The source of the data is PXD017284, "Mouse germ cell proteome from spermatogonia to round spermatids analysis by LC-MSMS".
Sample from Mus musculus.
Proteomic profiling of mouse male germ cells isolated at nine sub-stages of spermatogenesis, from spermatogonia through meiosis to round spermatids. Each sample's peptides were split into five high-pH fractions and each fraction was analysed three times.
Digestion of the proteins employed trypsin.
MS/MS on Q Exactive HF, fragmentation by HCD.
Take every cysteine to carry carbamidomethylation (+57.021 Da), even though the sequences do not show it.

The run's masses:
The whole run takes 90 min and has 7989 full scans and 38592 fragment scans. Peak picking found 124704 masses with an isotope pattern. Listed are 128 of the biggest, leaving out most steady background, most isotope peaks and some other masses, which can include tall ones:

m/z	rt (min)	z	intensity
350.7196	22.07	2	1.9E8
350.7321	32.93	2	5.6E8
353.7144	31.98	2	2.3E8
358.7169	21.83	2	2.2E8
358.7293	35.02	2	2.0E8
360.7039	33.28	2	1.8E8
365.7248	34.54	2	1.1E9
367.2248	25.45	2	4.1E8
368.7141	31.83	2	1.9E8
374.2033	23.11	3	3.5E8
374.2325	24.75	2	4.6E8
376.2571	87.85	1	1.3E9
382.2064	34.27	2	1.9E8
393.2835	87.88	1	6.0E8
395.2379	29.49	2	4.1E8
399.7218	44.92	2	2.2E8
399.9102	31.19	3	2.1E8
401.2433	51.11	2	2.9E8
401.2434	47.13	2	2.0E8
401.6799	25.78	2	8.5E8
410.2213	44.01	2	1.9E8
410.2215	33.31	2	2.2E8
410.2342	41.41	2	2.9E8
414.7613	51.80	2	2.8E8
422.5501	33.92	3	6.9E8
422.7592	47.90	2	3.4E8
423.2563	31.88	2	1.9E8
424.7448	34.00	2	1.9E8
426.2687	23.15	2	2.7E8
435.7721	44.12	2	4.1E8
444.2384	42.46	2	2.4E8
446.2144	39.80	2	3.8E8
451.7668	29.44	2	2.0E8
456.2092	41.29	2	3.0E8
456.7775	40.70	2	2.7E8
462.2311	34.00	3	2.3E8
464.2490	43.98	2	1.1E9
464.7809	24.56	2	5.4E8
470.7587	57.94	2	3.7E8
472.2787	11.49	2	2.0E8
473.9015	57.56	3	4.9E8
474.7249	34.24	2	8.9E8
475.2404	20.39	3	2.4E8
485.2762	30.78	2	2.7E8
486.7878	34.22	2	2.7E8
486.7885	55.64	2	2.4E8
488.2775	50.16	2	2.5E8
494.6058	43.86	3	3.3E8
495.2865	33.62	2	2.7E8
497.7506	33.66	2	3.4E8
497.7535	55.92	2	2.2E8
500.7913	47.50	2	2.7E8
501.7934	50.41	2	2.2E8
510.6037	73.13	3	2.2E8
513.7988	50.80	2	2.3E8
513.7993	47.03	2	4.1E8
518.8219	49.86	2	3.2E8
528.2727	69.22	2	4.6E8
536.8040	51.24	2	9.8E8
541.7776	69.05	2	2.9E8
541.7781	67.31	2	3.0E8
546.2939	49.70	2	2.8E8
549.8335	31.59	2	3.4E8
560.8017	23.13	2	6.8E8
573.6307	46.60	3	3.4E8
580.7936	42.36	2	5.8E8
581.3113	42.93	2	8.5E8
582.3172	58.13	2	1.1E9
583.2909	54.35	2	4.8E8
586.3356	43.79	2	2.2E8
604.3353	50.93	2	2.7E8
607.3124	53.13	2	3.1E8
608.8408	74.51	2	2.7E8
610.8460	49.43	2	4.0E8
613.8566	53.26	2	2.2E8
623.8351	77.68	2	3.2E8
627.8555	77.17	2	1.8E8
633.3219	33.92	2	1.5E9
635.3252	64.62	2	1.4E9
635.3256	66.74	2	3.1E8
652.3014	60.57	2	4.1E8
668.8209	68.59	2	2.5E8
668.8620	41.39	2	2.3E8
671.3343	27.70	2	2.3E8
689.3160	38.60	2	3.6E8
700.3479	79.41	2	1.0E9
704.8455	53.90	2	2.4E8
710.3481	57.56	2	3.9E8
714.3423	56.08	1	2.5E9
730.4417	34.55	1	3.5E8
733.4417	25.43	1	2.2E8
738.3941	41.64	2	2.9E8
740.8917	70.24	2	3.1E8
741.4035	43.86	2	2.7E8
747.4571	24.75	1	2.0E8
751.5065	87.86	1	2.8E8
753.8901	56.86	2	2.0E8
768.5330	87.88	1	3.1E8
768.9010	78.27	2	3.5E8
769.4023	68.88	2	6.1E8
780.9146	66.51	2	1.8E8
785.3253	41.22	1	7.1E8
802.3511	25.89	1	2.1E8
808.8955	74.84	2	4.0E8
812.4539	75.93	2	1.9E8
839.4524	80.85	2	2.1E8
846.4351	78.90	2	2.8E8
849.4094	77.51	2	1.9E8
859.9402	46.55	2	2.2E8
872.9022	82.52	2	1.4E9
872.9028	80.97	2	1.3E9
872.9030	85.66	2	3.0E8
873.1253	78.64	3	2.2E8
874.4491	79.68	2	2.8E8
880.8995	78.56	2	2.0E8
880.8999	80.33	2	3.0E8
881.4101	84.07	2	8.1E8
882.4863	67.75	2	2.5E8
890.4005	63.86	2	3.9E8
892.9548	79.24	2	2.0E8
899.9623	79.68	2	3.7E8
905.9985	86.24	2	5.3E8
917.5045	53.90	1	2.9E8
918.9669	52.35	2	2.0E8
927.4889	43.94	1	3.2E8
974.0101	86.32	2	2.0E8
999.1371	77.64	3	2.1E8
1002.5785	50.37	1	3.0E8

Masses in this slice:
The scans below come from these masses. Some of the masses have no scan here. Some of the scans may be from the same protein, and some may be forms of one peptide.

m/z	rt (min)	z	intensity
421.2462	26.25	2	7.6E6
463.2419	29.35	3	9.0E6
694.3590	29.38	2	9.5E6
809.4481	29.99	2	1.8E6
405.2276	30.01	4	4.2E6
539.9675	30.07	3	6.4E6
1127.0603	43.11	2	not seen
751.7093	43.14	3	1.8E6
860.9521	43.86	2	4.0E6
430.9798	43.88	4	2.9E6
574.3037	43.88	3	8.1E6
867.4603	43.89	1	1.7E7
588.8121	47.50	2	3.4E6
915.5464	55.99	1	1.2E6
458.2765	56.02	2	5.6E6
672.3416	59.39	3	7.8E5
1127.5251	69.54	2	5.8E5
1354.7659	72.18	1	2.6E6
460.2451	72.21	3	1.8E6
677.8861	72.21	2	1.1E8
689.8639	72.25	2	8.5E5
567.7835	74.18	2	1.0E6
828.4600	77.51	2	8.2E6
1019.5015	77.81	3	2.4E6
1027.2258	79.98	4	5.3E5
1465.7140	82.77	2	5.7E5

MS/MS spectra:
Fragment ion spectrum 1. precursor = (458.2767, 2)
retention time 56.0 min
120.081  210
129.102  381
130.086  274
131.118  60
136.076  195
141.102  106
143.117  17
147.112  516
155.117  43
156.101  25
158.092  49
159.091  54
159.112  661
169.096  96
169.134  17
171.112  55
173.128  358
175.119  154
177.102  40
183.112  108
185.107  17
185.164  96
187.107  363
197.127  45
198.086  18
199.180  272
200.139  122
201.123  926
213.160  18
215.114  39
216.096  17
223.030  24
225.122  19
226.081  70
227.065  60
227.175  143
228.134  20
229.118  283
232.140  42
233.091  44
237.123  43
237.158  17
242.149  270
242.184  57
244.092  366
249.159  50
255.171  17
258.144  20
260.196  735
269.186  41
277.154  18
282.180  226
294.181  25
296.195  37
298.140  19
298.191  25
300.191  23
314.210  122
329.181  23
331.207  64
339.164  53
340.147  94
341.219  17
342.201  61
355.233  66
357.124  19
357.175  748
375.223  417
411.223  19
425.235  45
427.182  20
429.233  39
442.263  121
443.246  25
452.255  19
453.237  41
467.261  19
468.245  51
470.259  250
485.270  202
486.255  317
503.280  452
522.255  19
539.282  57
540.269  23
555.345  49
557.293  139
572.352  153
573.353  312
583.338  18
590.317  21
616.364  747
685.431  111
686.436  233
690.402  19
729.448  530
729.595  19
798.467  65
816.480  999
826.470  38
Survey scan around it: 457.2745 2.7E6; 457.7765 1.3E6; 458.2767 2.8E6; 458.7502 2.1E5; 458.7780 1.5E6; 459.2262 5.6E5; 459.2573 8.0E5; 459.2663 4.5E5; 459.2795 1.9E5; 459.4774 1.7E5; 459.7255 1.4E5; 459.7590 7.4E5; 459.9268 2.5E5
Identified fragments: y(1) +K at 147.112; y(2) +L at 260.196; y(3) +D at 375.223; y(4) +Q at 503.280; y(5) +L at 616.364; y(6) +L at 729.448; y(7) +S at 816.480; b(2) +VS at 187.107; b(3) +L at 300.191; y(1)-H2O at 129.102; y(1)-NH3 at 130.086; y(2)-H2O at 242.184; y(4)-H2O at 485.270; y(4)-NH3 at 486.255; y(7)-H2O at 798.467; b(2)-H2O at 169.096; b(3)-H2O at 282.180; a(2) at 159.112; internal SL-CO at 173.128; internal SL-H2O at 183.112; internal LL-CO at 199.180; internal SL at 201.123; internal QD-CO at 216.096; internal LL at 227.175; internal DL at 229.118; internal LQ at 242.149; internal QD at 244.092; internal LLQ at 355.233; internal LQD at 357.175; internal SLLQ at 442.263; internal LLQD at 470.259
Suggested sequence: VSLLQDLK (99%)
From: 1-phosphatidylinositol 3-phosphate 5-kinase (Pikfyve, Q9Z1T6)

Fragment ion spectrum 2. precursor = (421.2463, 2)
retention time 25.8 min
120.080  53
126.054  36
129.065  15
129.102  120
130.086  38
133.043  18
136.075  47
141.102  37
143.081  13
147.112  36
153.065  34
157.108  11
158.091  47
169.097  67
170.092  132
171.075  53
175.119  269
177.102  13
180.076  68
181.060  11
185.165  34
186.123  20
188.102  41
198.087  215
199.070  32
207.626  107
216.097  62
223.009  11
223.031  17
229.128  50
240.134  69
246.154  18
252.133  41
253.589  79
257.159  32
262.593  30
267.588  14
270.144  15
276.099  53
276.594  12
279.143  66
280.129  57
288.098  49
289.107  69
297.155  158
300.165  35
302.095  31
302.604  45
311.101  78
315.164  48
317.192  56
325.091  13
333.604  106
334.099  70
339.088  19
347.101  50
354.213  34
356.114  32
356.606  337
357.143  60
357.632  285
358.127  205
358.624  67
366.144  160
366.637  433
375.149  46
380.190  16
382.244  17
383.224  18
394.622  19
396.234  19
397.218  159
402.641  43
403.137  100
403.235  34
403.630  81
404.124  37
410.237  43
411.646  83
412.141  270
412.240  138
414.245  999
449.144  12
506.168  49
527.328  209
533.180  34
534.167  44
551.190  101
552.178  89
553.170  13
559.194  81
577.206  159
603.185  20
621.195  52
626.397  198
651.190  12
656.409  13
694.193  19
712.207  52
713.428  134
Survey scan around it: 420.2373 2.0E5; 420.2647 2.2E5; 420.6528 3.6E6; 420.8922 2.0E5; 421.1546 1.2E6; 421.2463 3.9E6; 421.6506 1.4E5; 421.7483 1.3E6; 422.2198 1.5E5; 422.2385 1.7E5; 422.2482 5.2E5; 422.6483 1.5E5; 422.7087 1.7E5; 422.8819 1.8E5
Identified fragments: y(1) +R at 175.119; y(2) +A at 246.154; y(3) +A at 317.192; y(4) +P at 414.245; y(4)++ at 207.626; y(5) +I at 527.328; y(6) +V at 626.397; y(7) +S at 713.428; b(2) +QS at 216.097; b(3) +V at 315.164; y(1)-H2O at 157.108; y(1)-NH3 at 158.091; y(2)-NH3 at 229.128; y(3)-NH3 at 300.165; y(4)-H2O at 396.234; y(4)-NH3 at 397.218; b(2)-H2O at 198.087; b(2)-NH3 at 199.070; b(3)-H2O at 297.155; b(4)-H2O at 410.237; a(2) at 188.102; prec-H2O++ at 412.240; internal PAA at 240.134
Suggested sequence: QSVIPAAR (99%)
From: Tyrosine-protein kinase BAZ1B (Baz1b, Q9Z277)

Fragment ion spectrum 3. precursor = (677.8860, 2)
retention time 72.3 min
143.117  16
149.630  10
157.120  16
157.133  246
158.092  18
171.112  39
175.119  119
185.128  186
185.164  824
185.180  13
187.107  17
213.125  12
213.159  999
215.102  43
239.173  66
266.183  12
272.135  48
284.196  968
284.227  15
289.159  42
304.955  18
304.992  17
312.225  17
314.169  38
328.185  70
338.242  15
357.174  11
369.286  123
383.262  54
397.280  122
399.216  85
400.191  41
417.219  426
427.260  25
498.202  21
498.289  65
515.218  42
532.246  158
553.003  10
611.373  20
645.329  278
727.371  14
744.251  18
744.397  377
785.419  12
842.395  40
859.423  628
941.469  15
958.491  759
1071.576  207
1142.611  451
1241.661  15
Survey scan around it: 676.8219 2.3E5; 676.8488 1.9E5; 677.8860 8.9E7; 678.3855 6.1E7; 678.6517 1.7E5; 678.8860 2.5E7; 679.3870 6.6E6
Identified fragments: y(1) +R at 175.119; y(2) +N at 289.159; y(3) +Q at 417.219; y(4) +D at 532.246; y(5) +I at 645.329; y(6) +V at 744.397; y(7) +D at 859.423; y(8) +V at 958.491; y(9) +I at 1071.576; y(10) +A at 1142.611; b(2) +LV at 213.159; b(3) +A at 284.196; b(4) +I at 397.280; b(6) +VD at 611.373; y(1)-NH3 at 158.092; y(2)-NH3 at 272.135; y(3)-NH3 at 400.191; y(4)-NH3 at 515.218; y(6)-NH3 at 727.371; y(7)-NH3 at 842.395; y(8)-NH3 at 941.469; b(3)-H2O at 266.183; a(2) at 185.164; a(4) at 369.286; internal VA-CO at 143.117; internal AI-CO at 157.133; internal VA at 171.112; internal AI at 185.128; internal VD-CO at 187.107; internal VD at 215.102; internal VDV at 314.169; internal IVD at 328.185; internal IDQ at 357.174; internal VAIV at 383.262
Suggested sequence: LVAIVDVIDQNR (99%)
From: Large ribosomal subunit protein eL14 (Rpl14, Q9CR57)

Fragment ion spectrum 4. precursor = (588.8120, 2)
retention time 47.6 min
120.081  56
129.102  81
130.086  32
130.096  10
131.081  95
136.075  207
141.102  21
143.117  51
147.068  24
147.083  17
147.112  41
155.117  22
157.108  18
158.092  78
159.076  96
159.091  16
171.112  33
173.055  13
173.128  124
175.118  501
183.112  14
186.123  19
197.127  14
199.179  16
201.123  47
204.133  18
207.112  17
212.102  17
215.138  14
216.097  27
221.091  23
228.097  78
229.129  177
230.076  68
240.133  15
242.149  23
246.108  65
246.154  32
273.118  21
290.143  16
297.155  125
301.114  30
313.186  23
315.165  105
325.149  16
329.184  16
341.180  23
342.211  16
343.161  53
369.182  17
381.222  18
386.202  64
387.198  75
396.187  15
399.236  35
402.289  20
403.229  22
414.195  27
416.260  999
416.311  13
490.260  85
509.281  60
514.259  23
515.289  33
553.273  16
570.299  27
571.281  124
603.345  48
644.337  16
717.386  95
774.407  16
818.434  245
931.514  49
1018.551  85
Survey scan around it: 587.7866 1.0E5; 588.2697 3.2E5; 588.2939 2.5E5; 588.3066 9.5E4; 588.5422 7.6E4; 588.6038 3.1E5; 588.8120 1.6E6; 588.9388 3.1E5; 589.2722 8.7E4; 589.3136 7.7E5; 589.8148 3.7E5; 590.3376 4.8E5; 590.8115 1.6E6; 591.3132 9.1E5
Identified fragments: y(1) +R at 175.118; y(2) +D at 290.143; y(3) +L at 403.229; y(4) +S at 490.260; y(5) +L at 603.345; y(6) +N at 717.386; y(7) +T at 818.434; y(8) +I at 931.514; y(9) +S at 1018.551; b(2) +SA at 159.076; b(3) +S at 246.108; y(1)-H2O at 157.108; y(1)-NH3 at 158.092; y(2)-NH3 at 273.118; y(3)-NH3 at 386.202; b(3)-H2O at 228.097; b(4)-H2O at 341.180; a(2) at 131.081; internal NLS-H2O at 297.155; internal NLS at 315.165
Suggested sequence: SASITNLSLDR (99%)
From: 1-phosphatidylinositol 3-phosphate 5-kinase (Pikfyve, Q9Z1T6)

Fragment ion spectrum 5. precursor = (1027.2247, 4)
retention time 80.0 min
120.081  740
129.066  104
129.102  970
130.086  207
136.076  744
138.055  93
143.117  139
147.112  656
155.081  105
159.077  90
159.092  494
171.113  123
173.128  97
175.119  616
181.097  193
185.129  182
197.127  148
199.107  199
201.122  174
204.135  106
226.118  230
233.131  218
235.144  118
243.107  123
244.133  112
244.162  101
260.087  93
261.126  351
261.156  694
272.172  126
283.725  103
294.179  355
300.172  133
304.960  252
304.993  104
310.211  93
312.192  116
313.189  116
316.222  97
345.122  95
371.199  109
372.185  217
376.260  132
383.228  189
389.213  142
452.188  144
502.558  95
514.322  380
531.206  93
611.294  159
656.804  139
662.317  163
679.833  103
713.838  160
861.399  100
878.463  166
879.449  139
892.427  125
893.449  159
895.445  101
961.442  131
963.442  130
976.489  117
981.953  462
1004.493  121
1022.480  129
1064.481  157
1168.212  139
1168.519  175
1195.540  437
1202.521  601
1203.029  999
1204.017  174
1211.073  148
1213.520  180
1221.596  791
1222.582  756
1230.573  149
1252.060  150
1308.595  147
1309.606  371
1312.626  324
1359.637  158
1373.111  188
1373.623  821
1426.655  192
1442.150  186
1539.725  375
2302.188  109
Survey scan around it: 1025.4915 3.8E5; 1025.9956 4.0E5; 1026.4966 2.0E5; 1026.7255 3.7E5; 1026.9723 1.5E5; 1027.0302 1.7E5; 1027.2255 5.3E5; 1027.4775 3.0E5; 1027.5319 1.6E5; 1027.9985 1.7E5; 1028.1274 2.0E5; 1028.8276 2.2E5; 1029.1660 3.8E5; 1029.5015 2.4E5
Identified fragments: y(1) +K at 147.112; y(2) +N at 261.156; y(3) +Q at 389.213; y(7) at 878.463; y(10) +PMD at 1221.596; y(10)++ at 611.294; y(11)++ +H at 679.833; b(16)++ at 981.953; b(19)++ +YYD at 1202.521; b(20)++ +V at 1252.060; b(21)++ +I at 1308.595; b(22)++ +E at 1373.111; b(23)+++ +H at 961.442; y(1)-H2O at 129.102; y(1)-NH3 at 130.086; y(2)-NH3 at 244.133; y(3)-NH3 at 372.185; y(8)-NH3 at 976.489; b(10)-NH3 at 1230.573; imm F at 120.081; imm Y at 136.076; imm W at 159.092; b(19)++ isotope at 1203.029; b(22)++ isotope at 1373.623
Suggested sequence: FSWPFREPVTRDEAEDYYDVIEHPMDFQTIQNK as its M+3 isotope (90%)
From: Tyrosine-protein kinase BAZ1B (Baz1b, Q9Z277)

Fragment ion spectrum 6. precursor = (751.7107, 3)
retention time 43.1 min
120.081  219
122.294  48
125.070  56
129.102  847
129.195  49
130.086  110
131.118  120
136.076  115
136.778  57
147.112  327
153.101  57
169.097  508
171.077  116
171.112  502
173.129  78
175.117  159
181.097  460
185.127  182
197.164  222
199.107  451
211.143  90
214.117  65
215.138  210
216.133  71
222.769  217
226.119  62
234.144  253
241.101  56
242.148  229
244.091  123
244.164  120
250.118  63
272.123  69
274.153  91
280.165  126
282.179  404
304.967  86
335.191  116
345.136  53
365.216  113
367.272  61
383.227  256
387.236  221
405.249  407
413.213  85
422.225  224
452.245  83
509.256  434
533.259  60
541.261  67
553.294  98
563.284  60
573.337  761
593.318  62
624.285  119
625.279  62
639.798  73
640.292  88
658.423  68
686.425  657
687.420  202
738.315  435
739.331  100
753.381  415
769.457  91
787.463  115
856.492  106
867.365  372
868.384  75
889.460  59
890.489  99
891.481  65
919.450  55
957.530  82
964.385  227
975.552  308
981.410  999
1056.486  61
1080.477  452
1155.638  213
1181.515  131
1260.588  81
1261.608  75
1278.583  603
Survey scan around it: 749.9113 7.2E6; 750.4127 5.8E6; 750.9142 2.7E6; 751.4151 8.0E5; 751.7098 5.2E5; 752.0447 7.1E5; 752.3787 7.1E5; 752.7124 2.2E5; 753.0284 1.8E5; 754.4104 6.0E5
Identified fragments: y(1) +K at 147.112; y(2) +S at 234.144; y(3) +T at 335.191; y(4) +S at 422.225; y(5) +S at 509.256; y(6) +D at 624.285; y(7) +N at 738.315; y(8) +E at 867.365; y(9) +N at 981.410; y(10) +V at 1080.477; y(11) +T at 1181.515; y(12) +P at 1278.583; y(12)++ at 639.798; b(3) +KYL at 405.249; b(5) +PA at 573.337; b(6) +I at 686.425; b(7) +T at 787.463; b(9) +ST at 975.552; y(1)-H2O at 129.102; y(1)-NH3 at 130.086; y(2)-H2O at 216.133; y(9)-NH3 at 964.385; b(2)-H2O at 274.153; b(3)-H2O at 387.236; b(7)-H2O at 769.457; b(8)-H2O at 856.492; b(9)-H2O at 957.530; b(11)-H2O at 1155.638; a(6) at 658.423; internal PA at 169.097; internal TP-CO at 171.112; internal TP-H2O at 181.097; internal AI at 185.127; internal TP at 199.107; internal LP at 211.143; internal VN at 214.117; internal IT at 215.138; internal NE at 244.091; internal LPA at 282.179; internal PAIT at 383.227; internal PTVNE at 541.261; imm Y at 136.076
Suggested sequence: KYLPAITSTPTVNENDSSTSK (99%)
From: Pericentriolar material 1 protein (Pcm1, Q9R0L6)

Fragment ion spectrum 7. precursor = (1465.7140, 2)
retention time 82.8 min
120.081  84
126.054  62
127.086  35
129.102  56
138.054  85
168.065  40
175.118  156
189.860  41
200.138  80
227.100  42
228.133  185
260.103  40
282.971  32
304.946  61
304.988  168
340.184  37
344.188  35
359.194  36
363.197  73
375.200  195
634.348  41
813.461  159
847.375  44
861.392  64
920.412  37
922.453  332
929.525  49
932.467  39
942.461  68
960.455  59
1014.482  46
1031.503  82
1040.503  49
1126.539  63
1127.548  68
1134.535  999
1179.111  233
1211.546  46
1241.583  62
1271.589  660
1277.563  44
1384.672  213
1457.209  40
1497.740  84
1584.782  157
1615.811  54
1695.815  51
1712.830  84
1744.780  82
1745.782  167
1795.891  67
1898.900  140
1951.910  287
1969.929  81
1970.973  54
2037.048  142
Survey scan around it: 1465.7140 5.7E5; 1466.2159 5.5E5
Identified fragments: y(1) +R at 175.118; y(3) +ST at 363.197; y(6) +SAL at 634.348; y(9) +SSN at 922.453; y(11) +PD at 1134.535; y(12) +H at 1271.589; y(13) +I at 1384.672; y(14) +L at 1497.740; y(15) +S at 1584.782; y(16) +Q at 1712.830; y(17) +W at 1898.900; b(2) +NI at 228.133; b(3) +F at 375.200; b(7) at 847.375; b(8) +L at 960.455; b(9) +A at 1031.503; b(15) at 1795.891; y(16)-NH3 at 1695.815; b(8)-H2O at 942.461; b(9)-NH3 at 1014.482; a(2) at 200.138; a(8) at 932.467; imm F at 120.081
Suggested sequence: NIFLEDDLAWQSLIHPDSSNSALSTR as its M+1 isotope (99%)
From: 1-phosphatidylinositol 3-phosphate 5-kinase (Pikfyve, Q9Z1T6)

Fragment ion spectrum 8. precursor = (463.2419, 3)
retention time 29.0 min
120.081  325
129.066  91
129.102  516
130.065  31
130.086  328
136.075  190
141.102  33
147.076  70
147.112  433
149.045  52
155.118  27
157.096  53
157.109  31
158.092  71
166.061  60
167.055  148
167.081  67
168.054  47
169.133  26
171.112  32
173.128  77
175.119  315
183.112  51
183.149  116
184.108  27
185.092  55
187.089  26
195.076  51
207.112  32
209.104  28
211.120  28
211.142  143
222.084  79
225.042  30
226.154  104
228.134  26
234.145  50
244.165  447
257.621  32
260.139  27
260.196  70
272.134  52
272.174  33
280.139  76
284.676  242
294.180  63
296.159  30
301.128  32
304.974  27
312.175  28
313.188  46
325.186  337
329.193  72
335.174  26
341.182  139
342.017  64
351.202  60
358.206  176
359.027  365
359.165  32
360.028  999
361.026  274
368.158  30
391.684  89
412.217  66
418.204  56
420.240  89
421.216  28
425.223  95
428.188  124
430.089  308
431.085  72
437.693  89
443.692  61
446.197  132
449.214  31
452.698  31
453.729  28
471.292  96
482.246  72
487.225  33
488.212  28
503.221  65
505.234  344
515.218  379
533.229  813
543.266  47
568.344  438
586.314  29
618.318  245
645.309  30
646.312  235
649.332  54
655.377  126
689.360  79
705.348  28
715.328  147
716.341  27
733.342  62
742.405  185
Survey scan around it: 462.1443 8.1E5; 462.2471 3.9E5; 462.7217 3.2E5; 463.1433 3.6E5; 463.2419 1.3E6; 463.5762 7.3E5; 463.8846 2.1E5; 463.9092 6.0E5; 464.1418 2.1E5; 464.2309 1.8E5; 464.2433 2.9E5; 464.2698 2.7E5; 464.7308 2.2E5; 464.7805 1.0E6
Identified fragments: y(1) +K at 147.112; y(2) +P at 244.165; y(3) +N at 358.206; y(4) +L at 471.292; y(5) +P at 568.344; y(5)++ at 284.676; y(6) +S at 655.377; y(7) +S at 742.405; b(2) +RD at 272.134; b(3) +S at 359.165; b(4) +S at 446.197; b(5) +S at 533.229; b(6) +L at 646.312; b(7) +S at 733.342; y(1)-H2O at 129.102; y(1)-NH3 at 130.086; y(2)-H2O at 226.154; y(3)-NH3 at 341.182; b(4)-H2O at 428.188; b(5)-H2O at 515.218; b(7)-H2O at 715.328; a(4) at 418.204; a(5) at 505.234; a(6) at 618.318; a(7) at 705.348; internal PLN at 325.186; internal SPLN at 412.217
Suggested sequence: RDSSSLSSPLNPK (99%)
From: Tyrosine-protein kinase BAZ1B (Baz1b, Q9Z277)

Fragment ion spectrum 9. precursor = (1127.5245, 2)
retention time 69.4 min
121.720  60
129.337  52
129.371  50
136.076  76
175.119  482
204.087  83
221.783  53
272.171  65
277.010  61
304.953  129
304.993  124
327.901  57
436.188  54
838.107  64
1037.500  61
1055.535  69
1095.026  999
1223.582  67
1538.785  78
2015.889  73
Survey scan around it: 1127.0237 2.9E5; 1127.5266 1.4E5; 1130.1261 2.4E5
Identified fragments: none made
Suggested sequence: no confident match

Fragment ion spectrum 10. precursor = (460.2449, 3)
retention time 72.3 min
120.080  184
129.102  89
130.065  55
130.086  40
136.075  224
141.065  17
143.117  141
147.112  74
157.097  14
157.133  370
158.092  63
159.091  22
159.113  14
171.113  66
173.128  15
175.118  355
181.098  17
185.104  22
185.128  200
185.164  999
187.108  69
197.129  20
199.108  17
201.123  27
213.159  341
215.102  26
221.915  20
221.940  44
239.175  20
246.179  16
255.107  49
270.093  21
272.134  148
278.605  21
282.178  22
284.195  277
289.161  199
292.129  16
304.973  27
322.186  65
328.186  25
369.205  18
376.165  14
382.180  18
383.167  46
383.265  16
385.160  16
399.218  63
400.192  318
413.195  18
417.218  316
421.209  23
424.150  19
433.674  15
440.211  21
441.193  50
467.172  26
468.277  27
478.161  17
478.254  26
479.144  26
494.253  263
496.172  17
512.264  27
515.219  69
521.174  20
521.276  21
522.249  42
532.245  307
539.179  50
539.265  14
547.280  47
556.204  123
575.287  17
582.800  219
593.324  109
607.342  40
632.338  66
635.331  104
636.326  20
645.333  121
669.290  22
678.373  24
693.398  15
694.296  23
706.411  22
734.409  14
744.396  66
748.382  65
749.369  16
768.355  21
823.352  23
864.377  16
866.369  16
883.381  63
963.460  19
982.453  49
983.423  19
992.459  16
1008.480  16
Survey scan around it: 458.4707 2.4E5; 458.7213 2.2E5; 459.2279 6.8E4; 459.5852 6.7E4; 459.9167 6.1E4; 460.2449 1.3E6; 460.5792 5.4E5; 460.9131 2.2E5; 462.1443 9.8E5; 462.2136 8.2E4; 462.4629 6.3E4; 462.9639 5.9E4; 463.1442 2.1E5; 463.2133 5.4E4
Compared with scan 3, the neutral mass is about 23.96 Da heavier. Shared peaks include scan 3's b(2), b(3), y(1), y(2), y(3), y(4), y(5) and y(6). Moved by the same mass: scan 3's b(6) to 635.331, y(7) to 883.381, y(8) to 982.453.
Identified fragments: y(1) +R at 175.118; y(2) +N at 289.161; y(3) +Q at 417.218; y(4) +D at 532.245; y(5) +I at 645.333; y(6) +V at 744.396; y(7) +D[+23.9581] at 883.381; y(8) +V at 982.453; b(2) +LV at 213.159; b(3) +A at 284.195; b(6) +IVD[+23.9581] at 635.331; y(1)-NH3 at 158.092; y(2)-NH3 at 272.134; y(3)-NH3 at 400.192; y(4)-NH3 at 515.219; y(9)-H2O++ at 539.265; a(2) at 185.164; internal VA-CO at 143.117; internal AI-CO at 157.133; internal VA at 171.113; internal AI at 185.128; internal VID at 328.186; internal VAIV at 383.265; internal D[+23.9581]VID at 467.172
Suggested sequence: LVAIVDVIDQNR with an aluminium ion in place of three protons (+23.958 Da); the site is not settled (90%)
From: Large ribosomal subunit protein eL14 (Rpl14, Q9CR57)

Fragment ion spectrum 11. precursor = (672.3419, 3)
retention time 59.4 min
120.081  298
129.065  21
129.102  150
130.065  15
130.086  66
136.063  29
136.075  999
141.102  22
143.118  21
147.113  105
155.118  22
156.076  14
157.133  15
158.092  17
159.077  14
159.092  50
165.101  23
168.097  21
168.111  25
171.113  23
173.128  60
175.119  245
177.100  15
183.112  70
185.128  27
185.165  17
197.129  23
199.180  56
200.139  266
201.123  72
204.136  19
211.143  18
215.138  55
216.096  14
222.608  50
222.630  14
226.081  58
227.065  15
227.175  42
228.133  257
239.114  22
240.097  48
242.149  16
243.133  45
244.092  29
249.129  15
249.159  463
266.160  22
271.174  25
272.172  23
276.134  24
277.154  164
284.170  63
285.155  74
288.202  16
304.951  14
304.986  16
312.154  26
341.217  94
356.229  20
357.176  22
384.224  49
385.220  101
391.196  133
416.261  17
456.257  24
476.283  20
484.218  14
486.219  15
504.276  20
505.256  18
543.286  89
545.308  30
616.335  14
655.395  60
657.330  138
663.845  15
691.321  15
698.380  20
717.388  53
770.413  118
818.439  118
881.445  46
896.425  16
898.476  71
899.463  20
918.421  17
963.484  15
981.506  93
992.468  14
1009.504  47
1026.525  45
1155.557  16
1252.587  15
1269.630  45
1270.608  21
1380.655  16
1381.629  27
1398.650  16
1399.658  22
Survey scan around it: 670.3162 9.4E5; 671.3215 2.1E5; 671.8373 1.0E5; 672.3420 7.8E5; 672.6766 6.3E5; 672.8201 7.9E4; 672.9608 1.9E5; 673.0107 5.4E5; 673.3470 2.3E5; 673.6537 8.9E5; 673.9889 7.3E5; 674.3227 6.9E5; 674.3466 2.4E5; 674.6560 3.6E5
Identified fragments: y(1) +K at 147.113; y(2) +H at 284.170; y(3) +T at 385.220; y(4) +A at 456.257; y(5) +S at 543.286; y(6) +N at 657.330; y(7) +L at 770.413; y(8) +Q at 898.476; y(9) +Q at 1026.525; y(10) +E at 1155.557; y(11) +N at 1269.630; y(12) +E at 1398.650; b(2) +YL at 277.154; b(3) +N at 391.196; b(4) +I at 504.276; y(1)-H2O at 129.102; y(1)-NH3 at 130.086; y(2)-H2O at 266.160; y(8)-NH3 at 881.445; y(9)-NH3 at 1009.504; y(9)-NH3++ at 505.256; y(11)-NH3 at 1252.587; y(12)-H2O at 1380.655; y(12)-NH3 at 1381.629; y(12)-NH3++ at 691.321; a(2) at 249.159; a(4) at 476.283; internal SA at 159.077; internal IL-CO at 199.180; internal LN-CO at 200.139; internal LE-CO at 215.138; internal EN-CO at 216.096; internal EN-H2O at 226.081; internal IL at 227.175; internal LN at 228.133; internal TH at 239.114; internal QL at 242.149; internal LE at 243.133; internal EN at 244.092; internal LNI at 341.217; internal LEN at 357.176; internal LENE at 486.219; imm Y at 136.075; y(12) isotope at 1399.658
Suggested sequence: YLNILENEQQLNSATHK (99%)
From: Pericentriolar material 1 protein (Pcm1, Q9R0L6)

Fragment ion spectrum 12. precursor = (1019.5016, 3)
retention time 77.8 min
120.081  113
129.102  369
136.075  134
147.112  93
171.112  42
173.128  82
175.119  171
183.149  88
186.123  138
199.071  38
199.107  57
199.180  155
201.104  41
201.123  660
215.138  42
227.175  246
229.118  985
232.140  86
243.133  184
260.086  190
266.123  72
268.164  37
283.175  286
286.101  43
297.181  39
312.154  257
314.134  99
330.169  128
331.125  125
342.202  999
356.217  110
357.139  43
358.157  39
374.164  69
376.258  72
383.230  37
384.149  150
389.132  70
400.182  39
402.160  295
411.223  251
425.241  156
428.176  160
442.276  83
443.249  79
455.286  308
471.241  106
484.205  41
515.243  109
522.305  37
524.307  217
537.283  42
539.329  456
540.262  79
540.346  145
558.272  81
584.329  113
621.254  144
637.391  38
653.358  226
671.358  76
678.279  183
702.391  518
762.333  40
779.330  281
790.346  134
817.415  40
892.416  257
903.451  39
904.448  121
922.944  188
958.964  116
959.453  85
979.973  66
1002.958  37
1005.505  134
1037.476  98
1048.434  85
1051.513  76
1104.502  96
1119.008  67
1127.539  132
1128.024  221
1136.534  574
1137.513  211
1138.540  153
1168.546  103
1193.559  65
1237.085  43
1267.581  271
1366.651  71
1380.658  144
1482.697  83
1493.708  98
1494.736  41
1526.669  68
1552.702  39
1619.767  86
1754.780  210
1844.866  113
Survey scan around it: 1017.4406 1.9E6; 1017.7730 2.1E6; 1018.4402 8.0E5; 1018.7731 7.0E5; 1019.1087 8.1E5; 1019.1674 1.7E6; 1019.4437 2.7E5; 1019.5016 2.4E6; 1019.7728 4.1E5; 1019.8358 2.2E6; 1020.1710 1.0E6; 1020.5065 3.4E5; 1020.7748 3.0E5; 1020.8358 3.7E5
Identified fragments: y(4) at 484.205; y(5) +H at 621.254; y(6) +G at 678.279; y(7) +T at 779.330; y(8) +L at 892.416; y(9) +I at 1005.505; y(10) +Y at 1168.546; y(13) +SNL at 1482.697; y(14) +H at 1619.767; y(17) +PGA at 1844.866; y(17)++ at 922.944; y(18)++ +N at 979.973; y(19)++ +D at 1037.476; y(21)++ +PT at 1136.534; b(2) +DI at 229.118; b(3) +I at 342.202; b(4) +L at 455.286; b(5) +E at 584.329; b(6) +S at 671.358; y(21)-H2O++ at 1127.539; y(21)-NH3++ at 1128.024; b(6)-H2O at 653.358; a(2) at 201.123; internal PT-CO at 171.112; internal PT at 199.107; internal II-CO at 199.180; internal LT at 215.138; internal II at 227.175; internal LE at 243.133; internal HQ at 266.123; internal PTD at 314.134; internal TDN at 331.125; internal ILE at 356.217; internal DNPG at 384.149; internal PTDN at 428.176; internal ILES at 443.249; imm Y at 136.075
Suggested sequence: DIILESIPTDNPGAHSNLYILTGHQSSY as its M+1 isotope (99%)
From: Mitogen-activated protein kinase kinase kinase kinase 2 (Map4k2, Q61161)

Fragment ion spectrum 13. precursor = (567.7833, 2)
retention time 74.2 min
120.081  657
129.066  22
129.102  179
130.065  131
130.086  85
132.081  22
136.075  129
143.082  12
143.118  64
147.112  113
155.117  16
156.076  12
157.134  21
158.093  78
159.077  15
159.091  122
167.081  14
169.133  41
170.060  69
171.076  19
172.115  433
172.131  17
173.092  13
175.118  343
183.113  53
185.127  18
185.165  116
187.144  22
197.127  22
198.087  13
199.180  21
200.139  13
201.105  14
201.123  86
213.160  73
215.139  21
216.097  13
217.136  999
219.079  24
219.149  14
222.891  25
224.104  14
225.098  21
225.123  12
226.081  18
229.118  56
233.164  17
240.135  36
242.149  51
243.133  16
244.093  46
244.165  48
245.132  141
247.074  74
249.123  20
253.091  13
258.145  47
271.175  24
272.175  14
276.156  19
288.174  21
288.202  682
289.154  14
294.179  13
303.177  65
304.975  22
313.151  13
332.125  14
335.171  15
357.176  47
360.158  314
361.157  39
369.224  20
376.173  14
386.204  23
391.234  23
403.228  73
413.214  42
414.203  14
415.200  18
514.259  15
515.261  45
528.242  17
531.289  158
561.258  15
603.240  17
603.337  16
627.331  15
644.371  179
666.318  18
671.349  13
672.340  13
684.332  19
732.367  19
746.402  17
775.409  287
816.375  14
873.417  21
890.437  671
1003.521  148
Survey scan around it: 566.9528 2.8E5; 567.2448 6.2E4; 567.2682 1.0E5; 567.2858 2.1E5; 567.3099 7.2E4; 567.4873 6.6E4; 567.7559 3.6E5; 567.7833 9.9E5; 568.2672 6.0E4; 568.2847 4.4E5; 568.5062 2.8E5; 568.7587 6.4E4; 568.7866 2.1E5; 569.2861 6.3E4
Identified fragments: y(1) +R at 175.118; y(2) +L at 288.202; y(3) +D at 403.228; y(4) +Q at 531.289; y(5) +L at 644.371; y(6) +M at 775.409; y(7) +D at 890.437; y(8) +L at 1003.521; b(2) +ML at 245.132; b(3) +D at 360.158; y(1)-NH3 at 158.093; y(2)-NH3 at 271.175; y(3)-NH3 at 386.204; y(4)-NH3 at 514.259; y(7)-NH3 at 873.417; a(2) at 217.136; internal LD-CO at 201.123; internal QD-CO at 216.097; internal DM-CO at 219.079; internal LD at 229.118; internal LQ at 242.149; internal QD at 244.093; internal DM at 247.074; internal LQD at 357.176
Suggested sequence: MLDMLQDLR (99%)
From: DNA repair protein RAD51 homolog 4 (Rad51d, O55230)

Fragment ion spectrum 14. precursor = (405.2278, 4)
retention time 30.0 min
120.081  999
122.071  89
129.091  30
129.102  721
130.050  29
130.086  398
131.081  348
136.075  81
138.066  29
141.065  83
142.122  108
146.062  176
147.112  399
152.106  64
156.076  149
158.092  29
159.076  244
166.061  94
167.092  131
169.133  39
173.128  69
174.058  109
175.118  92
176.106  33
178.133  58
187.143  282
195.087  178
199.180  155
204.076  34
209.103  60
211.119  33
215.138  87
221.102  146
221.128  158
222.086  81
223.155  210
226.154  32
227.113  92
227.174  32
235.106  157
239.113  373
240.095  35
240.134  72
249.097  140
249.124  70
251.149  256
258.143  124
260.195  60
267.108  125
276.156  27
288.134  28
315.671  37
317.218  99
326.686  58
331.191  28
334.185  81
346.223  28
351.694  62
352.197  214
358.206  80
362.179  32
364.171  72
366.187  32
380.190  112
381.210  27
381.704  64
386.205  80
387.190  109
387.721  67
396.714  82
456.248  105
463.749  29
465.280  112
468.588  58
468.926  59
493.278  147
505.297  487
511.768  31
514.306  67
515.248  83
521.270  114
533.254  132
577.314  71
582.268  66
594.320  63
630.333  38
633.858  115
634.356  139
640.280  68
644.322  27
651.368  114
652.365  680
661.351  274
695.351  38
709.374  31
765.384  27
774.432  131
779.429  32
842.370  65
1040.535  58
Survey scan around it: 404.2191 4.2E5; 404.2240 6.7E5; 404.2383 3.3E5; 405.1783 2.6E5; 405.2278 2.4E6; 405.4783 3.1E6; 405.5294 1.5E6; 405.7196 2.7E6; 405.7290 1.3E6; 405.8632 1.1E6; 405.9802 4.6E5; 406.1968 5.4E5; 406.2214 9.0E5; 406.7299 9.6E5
Identified fragments: y(1) +K at 147.112; y(2) +E at 276.156; y(4) +EQ at 533.254; y(5) +K at 661.351; y(6) +L at 774.432; y(6)++ at 387.721; y(7)++ +H at 456.248; y(8) +E at 1040.535; y(9)++ +I at 577.314; y(10)++ +L at 633.858; y(11)+++ +H at 468.588; y(11)++++ at 351.694; b(2) +LT at 215.138; b(3) +H at 352.197; b(4) +L at 465.280; y(1)-H2O at 129.102; y(1)-NH3 at 130.086; y(2)-H2O at 258.143; y(3)-H2O at 386.205; y(3)-NH3 at 387.190; y(4)-H2O at 515.248; y(5)-NH3 at 644.322; y(8)-H2O++ at 511.768; b(3)-H2O at 334.185; a(2) at 187.143; internal IEH-H2O at 362.179; internal IEH at 380.190; internal HLIE at 493.278; y(11)+++ isotope at 468.926; y(10)++ isotope at 634.356
Suggested sequence: LTHLIEHLKEQEK (99%)
From: Pericentriolar material 1 protein (Pcm1, Q9R0L6)

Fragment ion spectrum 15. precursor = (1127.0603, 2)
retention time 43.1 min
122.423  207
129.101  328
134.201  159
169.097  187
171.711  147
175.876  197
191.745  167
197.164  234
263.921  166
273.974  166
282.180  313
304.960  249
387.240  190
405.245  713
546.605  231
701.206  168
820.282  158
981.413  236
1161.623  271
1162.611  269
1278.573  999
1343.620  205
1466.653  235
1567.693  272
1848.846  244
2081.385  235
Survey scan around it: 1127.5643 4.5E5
Same neutral mass as scan 6, in a different charge state and at about the same time. The peaks in common include that scan's b(3), y(9) and y(12).
Identified fragments: y(9) at 981.413; y(12) +PTV at 1278.573; y(14) +ST at 1466.653; y(15) +T at 1567.693; y(18) +PAI at 1848.846; b(3) +KYL at 405.245; y(1)-H2O at 129.101; b(3)-H2O at 387.240; internal PA at 169.097; internal LPA at 282.180
Suggested sequence: KYLPAITSTPTVNENDSSTSK (90%)
From: Pericentriolar material 1 protein (Pcm1, Q9R0L6)

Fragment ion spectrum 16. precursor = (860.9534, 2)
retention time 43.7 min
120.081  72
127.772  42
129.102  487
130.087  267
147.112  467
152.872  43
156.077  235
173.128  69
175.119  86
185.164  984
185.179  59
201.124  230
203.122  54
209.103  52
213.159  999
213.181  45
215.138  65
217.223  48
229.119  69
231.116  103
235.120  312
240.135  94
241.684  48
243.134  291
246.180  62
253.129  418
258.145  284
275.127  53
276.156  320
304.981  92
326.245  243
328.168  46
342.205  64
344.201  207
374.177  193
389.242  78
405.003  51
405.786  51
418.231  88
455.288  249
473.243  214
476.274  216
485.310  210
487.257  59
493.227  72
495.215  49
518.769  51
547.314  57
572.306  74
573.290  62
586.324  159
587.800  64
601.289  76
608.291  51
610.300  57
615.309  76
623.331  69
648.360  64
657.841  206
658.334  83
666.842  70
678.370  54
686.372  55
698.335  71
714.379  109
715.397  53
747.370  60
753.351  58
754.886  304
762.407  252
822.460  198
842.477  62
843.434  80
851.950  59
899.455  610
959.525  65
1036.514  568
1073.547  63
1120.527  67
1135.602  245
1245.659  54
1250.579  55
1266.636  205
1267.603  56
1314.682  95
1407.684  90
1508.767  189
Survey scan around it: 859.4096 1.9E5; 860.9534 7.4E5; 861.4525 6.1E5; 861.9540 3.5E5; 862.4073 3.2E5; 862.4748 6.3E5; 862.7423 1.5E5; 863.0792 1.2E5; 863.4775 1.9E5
Identified fragments: y(1) +K at 147.112; y(2) +E at 276.156; y(3) +L at 389.242; y(4) +S at 476.274; y(5) +A at 547.314; y(6) +T at 648.360; y(7) +N at 762.407; y(8) +H at 899.455; y(9) +H at 1036.514; y(9)++ at 518.769; y(10) +V at 1135.602; y(11) +M at 1266.636; y(12)++ +E at 698.335; y(13) +L at 1508.767; y(13)++ at 754.886; b(2) +LV at 213.159; b(3) +L at 326.245; b(4) +E at 455.288; b(5) +M at 586.324; b(7) +VH at 822.460; b(8) +H at 959.525; b(9) +N at 1073.547; b(10)++ +T at 587.800; b(11) +A at 1245.659; b(11)++ at 623.331; b(12)++ +S at 666.842; y(1)-H2O at 129.102; y(1)-NH3 at 130.087; y(2)-H2O at 258.145; b(12)-H2O at 1314.682; b(12)-H2O++ at 657.841; b(12)-NH3++ at 658.334; b(13)-H2O++ at 714.379; a(2) at 185.164; prec-H2O++ at 851.950; internal SL-CO at 173.128; internal SL at 201.124; internal MV-CO at 203.122; internal LE-CO at 215.138; internal MV at 231.116; internal LE at 243.134; internal HH at 275.127; internal VLE at 342.205; internal LEM at 374.177; internal VLEM at 473.243
Suggested sequence: LVLEMVHHNTASLEK (99%)
From: Tyrosine-protein kinase BAZ1B (Baz1b, Q9Z277)

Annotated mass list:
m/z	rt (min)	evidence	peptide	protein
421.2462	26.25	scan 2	QSVIPAAR	Baz1b
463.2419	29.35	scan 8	RDSSSLSSPLNPK	Baz1b
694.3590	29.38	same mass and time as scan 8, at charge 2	RDSSSLSSPLNPK	Baz1b
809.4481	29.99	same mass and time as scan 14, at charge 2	LTHLIEHLKEQEK	Pcm1
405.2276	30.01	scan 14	LTHLIEHLKEQEK	Pcm1
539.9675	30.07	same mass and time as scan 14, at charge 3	LTHLIEHLKEQEK	Pcm1
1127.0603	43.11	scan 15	KYLPAITSTPTVNENDSSTSK	Pcm1
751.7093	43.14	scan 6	KYLPAITSTPTVNENDSSTSK	Pcm1
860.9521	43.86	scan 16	LVLEMVHHNTASLEK	Baz1b
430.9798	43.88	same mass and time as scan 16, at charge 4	LVLEMVHHNTASLEK	Baz1b
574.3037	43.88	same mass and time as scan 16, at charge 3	LVLEMVHHNTASLEK	Baz1b
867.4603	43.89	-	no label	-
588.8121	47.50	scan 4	SASITNLSLDR	Pikfyve
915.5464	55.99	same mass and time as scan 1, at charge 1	VSLLQDLK	Pikfyve
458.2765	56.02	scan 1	VSLLQDLK	Pikfyve
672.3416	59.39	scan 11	YLNILENEQQLNSATHK	Pcm1
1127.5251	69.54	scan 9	no label	-
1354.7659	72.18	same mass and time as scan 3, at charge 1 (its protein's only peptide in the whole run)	LVAIVDVIDQNR	Rpl14 (rests on one peptide)
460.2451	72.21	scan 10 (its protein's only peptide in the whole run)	LVAIVDVIDQNR, carrying an aluminium ion in place of three protons (+23.958 Da) at an undetermined site	Rpl14 (rests on one peptide)
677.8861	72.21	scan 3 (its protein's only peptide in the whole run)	LVAIVDVIDQNR	Rpl14 (rests on one peptide)
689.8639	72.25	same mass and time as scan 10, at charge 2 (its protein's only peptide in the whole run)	LVAIVDVIDQNR + an aluminium ion in place of three protons (+23.958 Da) (site open)	Rpl14 (rests on one peptide)
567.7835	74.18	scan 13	MLDMLQDLR	Rad51d
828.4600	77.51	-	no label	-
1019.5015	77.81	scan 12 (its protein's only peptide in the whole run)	DIILESIPTDNPGAHSNLYILTGHQSSY as its M+1 isotope	Map4k2 (rests on one peptide)
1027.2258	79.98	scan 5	FSWPFREPVTRDEAEDYYDVIEHPMDFQTIQNK as its M+3 isotope	Baz1b
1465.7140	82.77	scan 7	NIFLEDDLAWQSLIHPDSSNSALSTR as its M+1 isotope	Pikfyve

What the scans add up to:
- Scans 1, 4 and 7: 3 peptides of 1-phosphatidylinositol 3-phosphate 5-kinase (Pikfyve, Q9Z1T6). These scans cover residues 263-288, 305-315 and 1406-1413 of its 2097 residues.
- Scans 2, 5, 8 and 16: 4 peptides of Tyrosine-protein kinase BAZ1B (Baz1b, Q9Z277). These scans cover residues 87-101, 323-335, 1293-1300 and 1356-1388 of its 1479 residues.
- Scans 6, 11, 14 and 15: 3 peptides of Pericentriolar material 1 protein (Pcm1, Q9R0L6). These scans cover residues 239-251, 785-805 and 1874-1890 of its 2025 residues.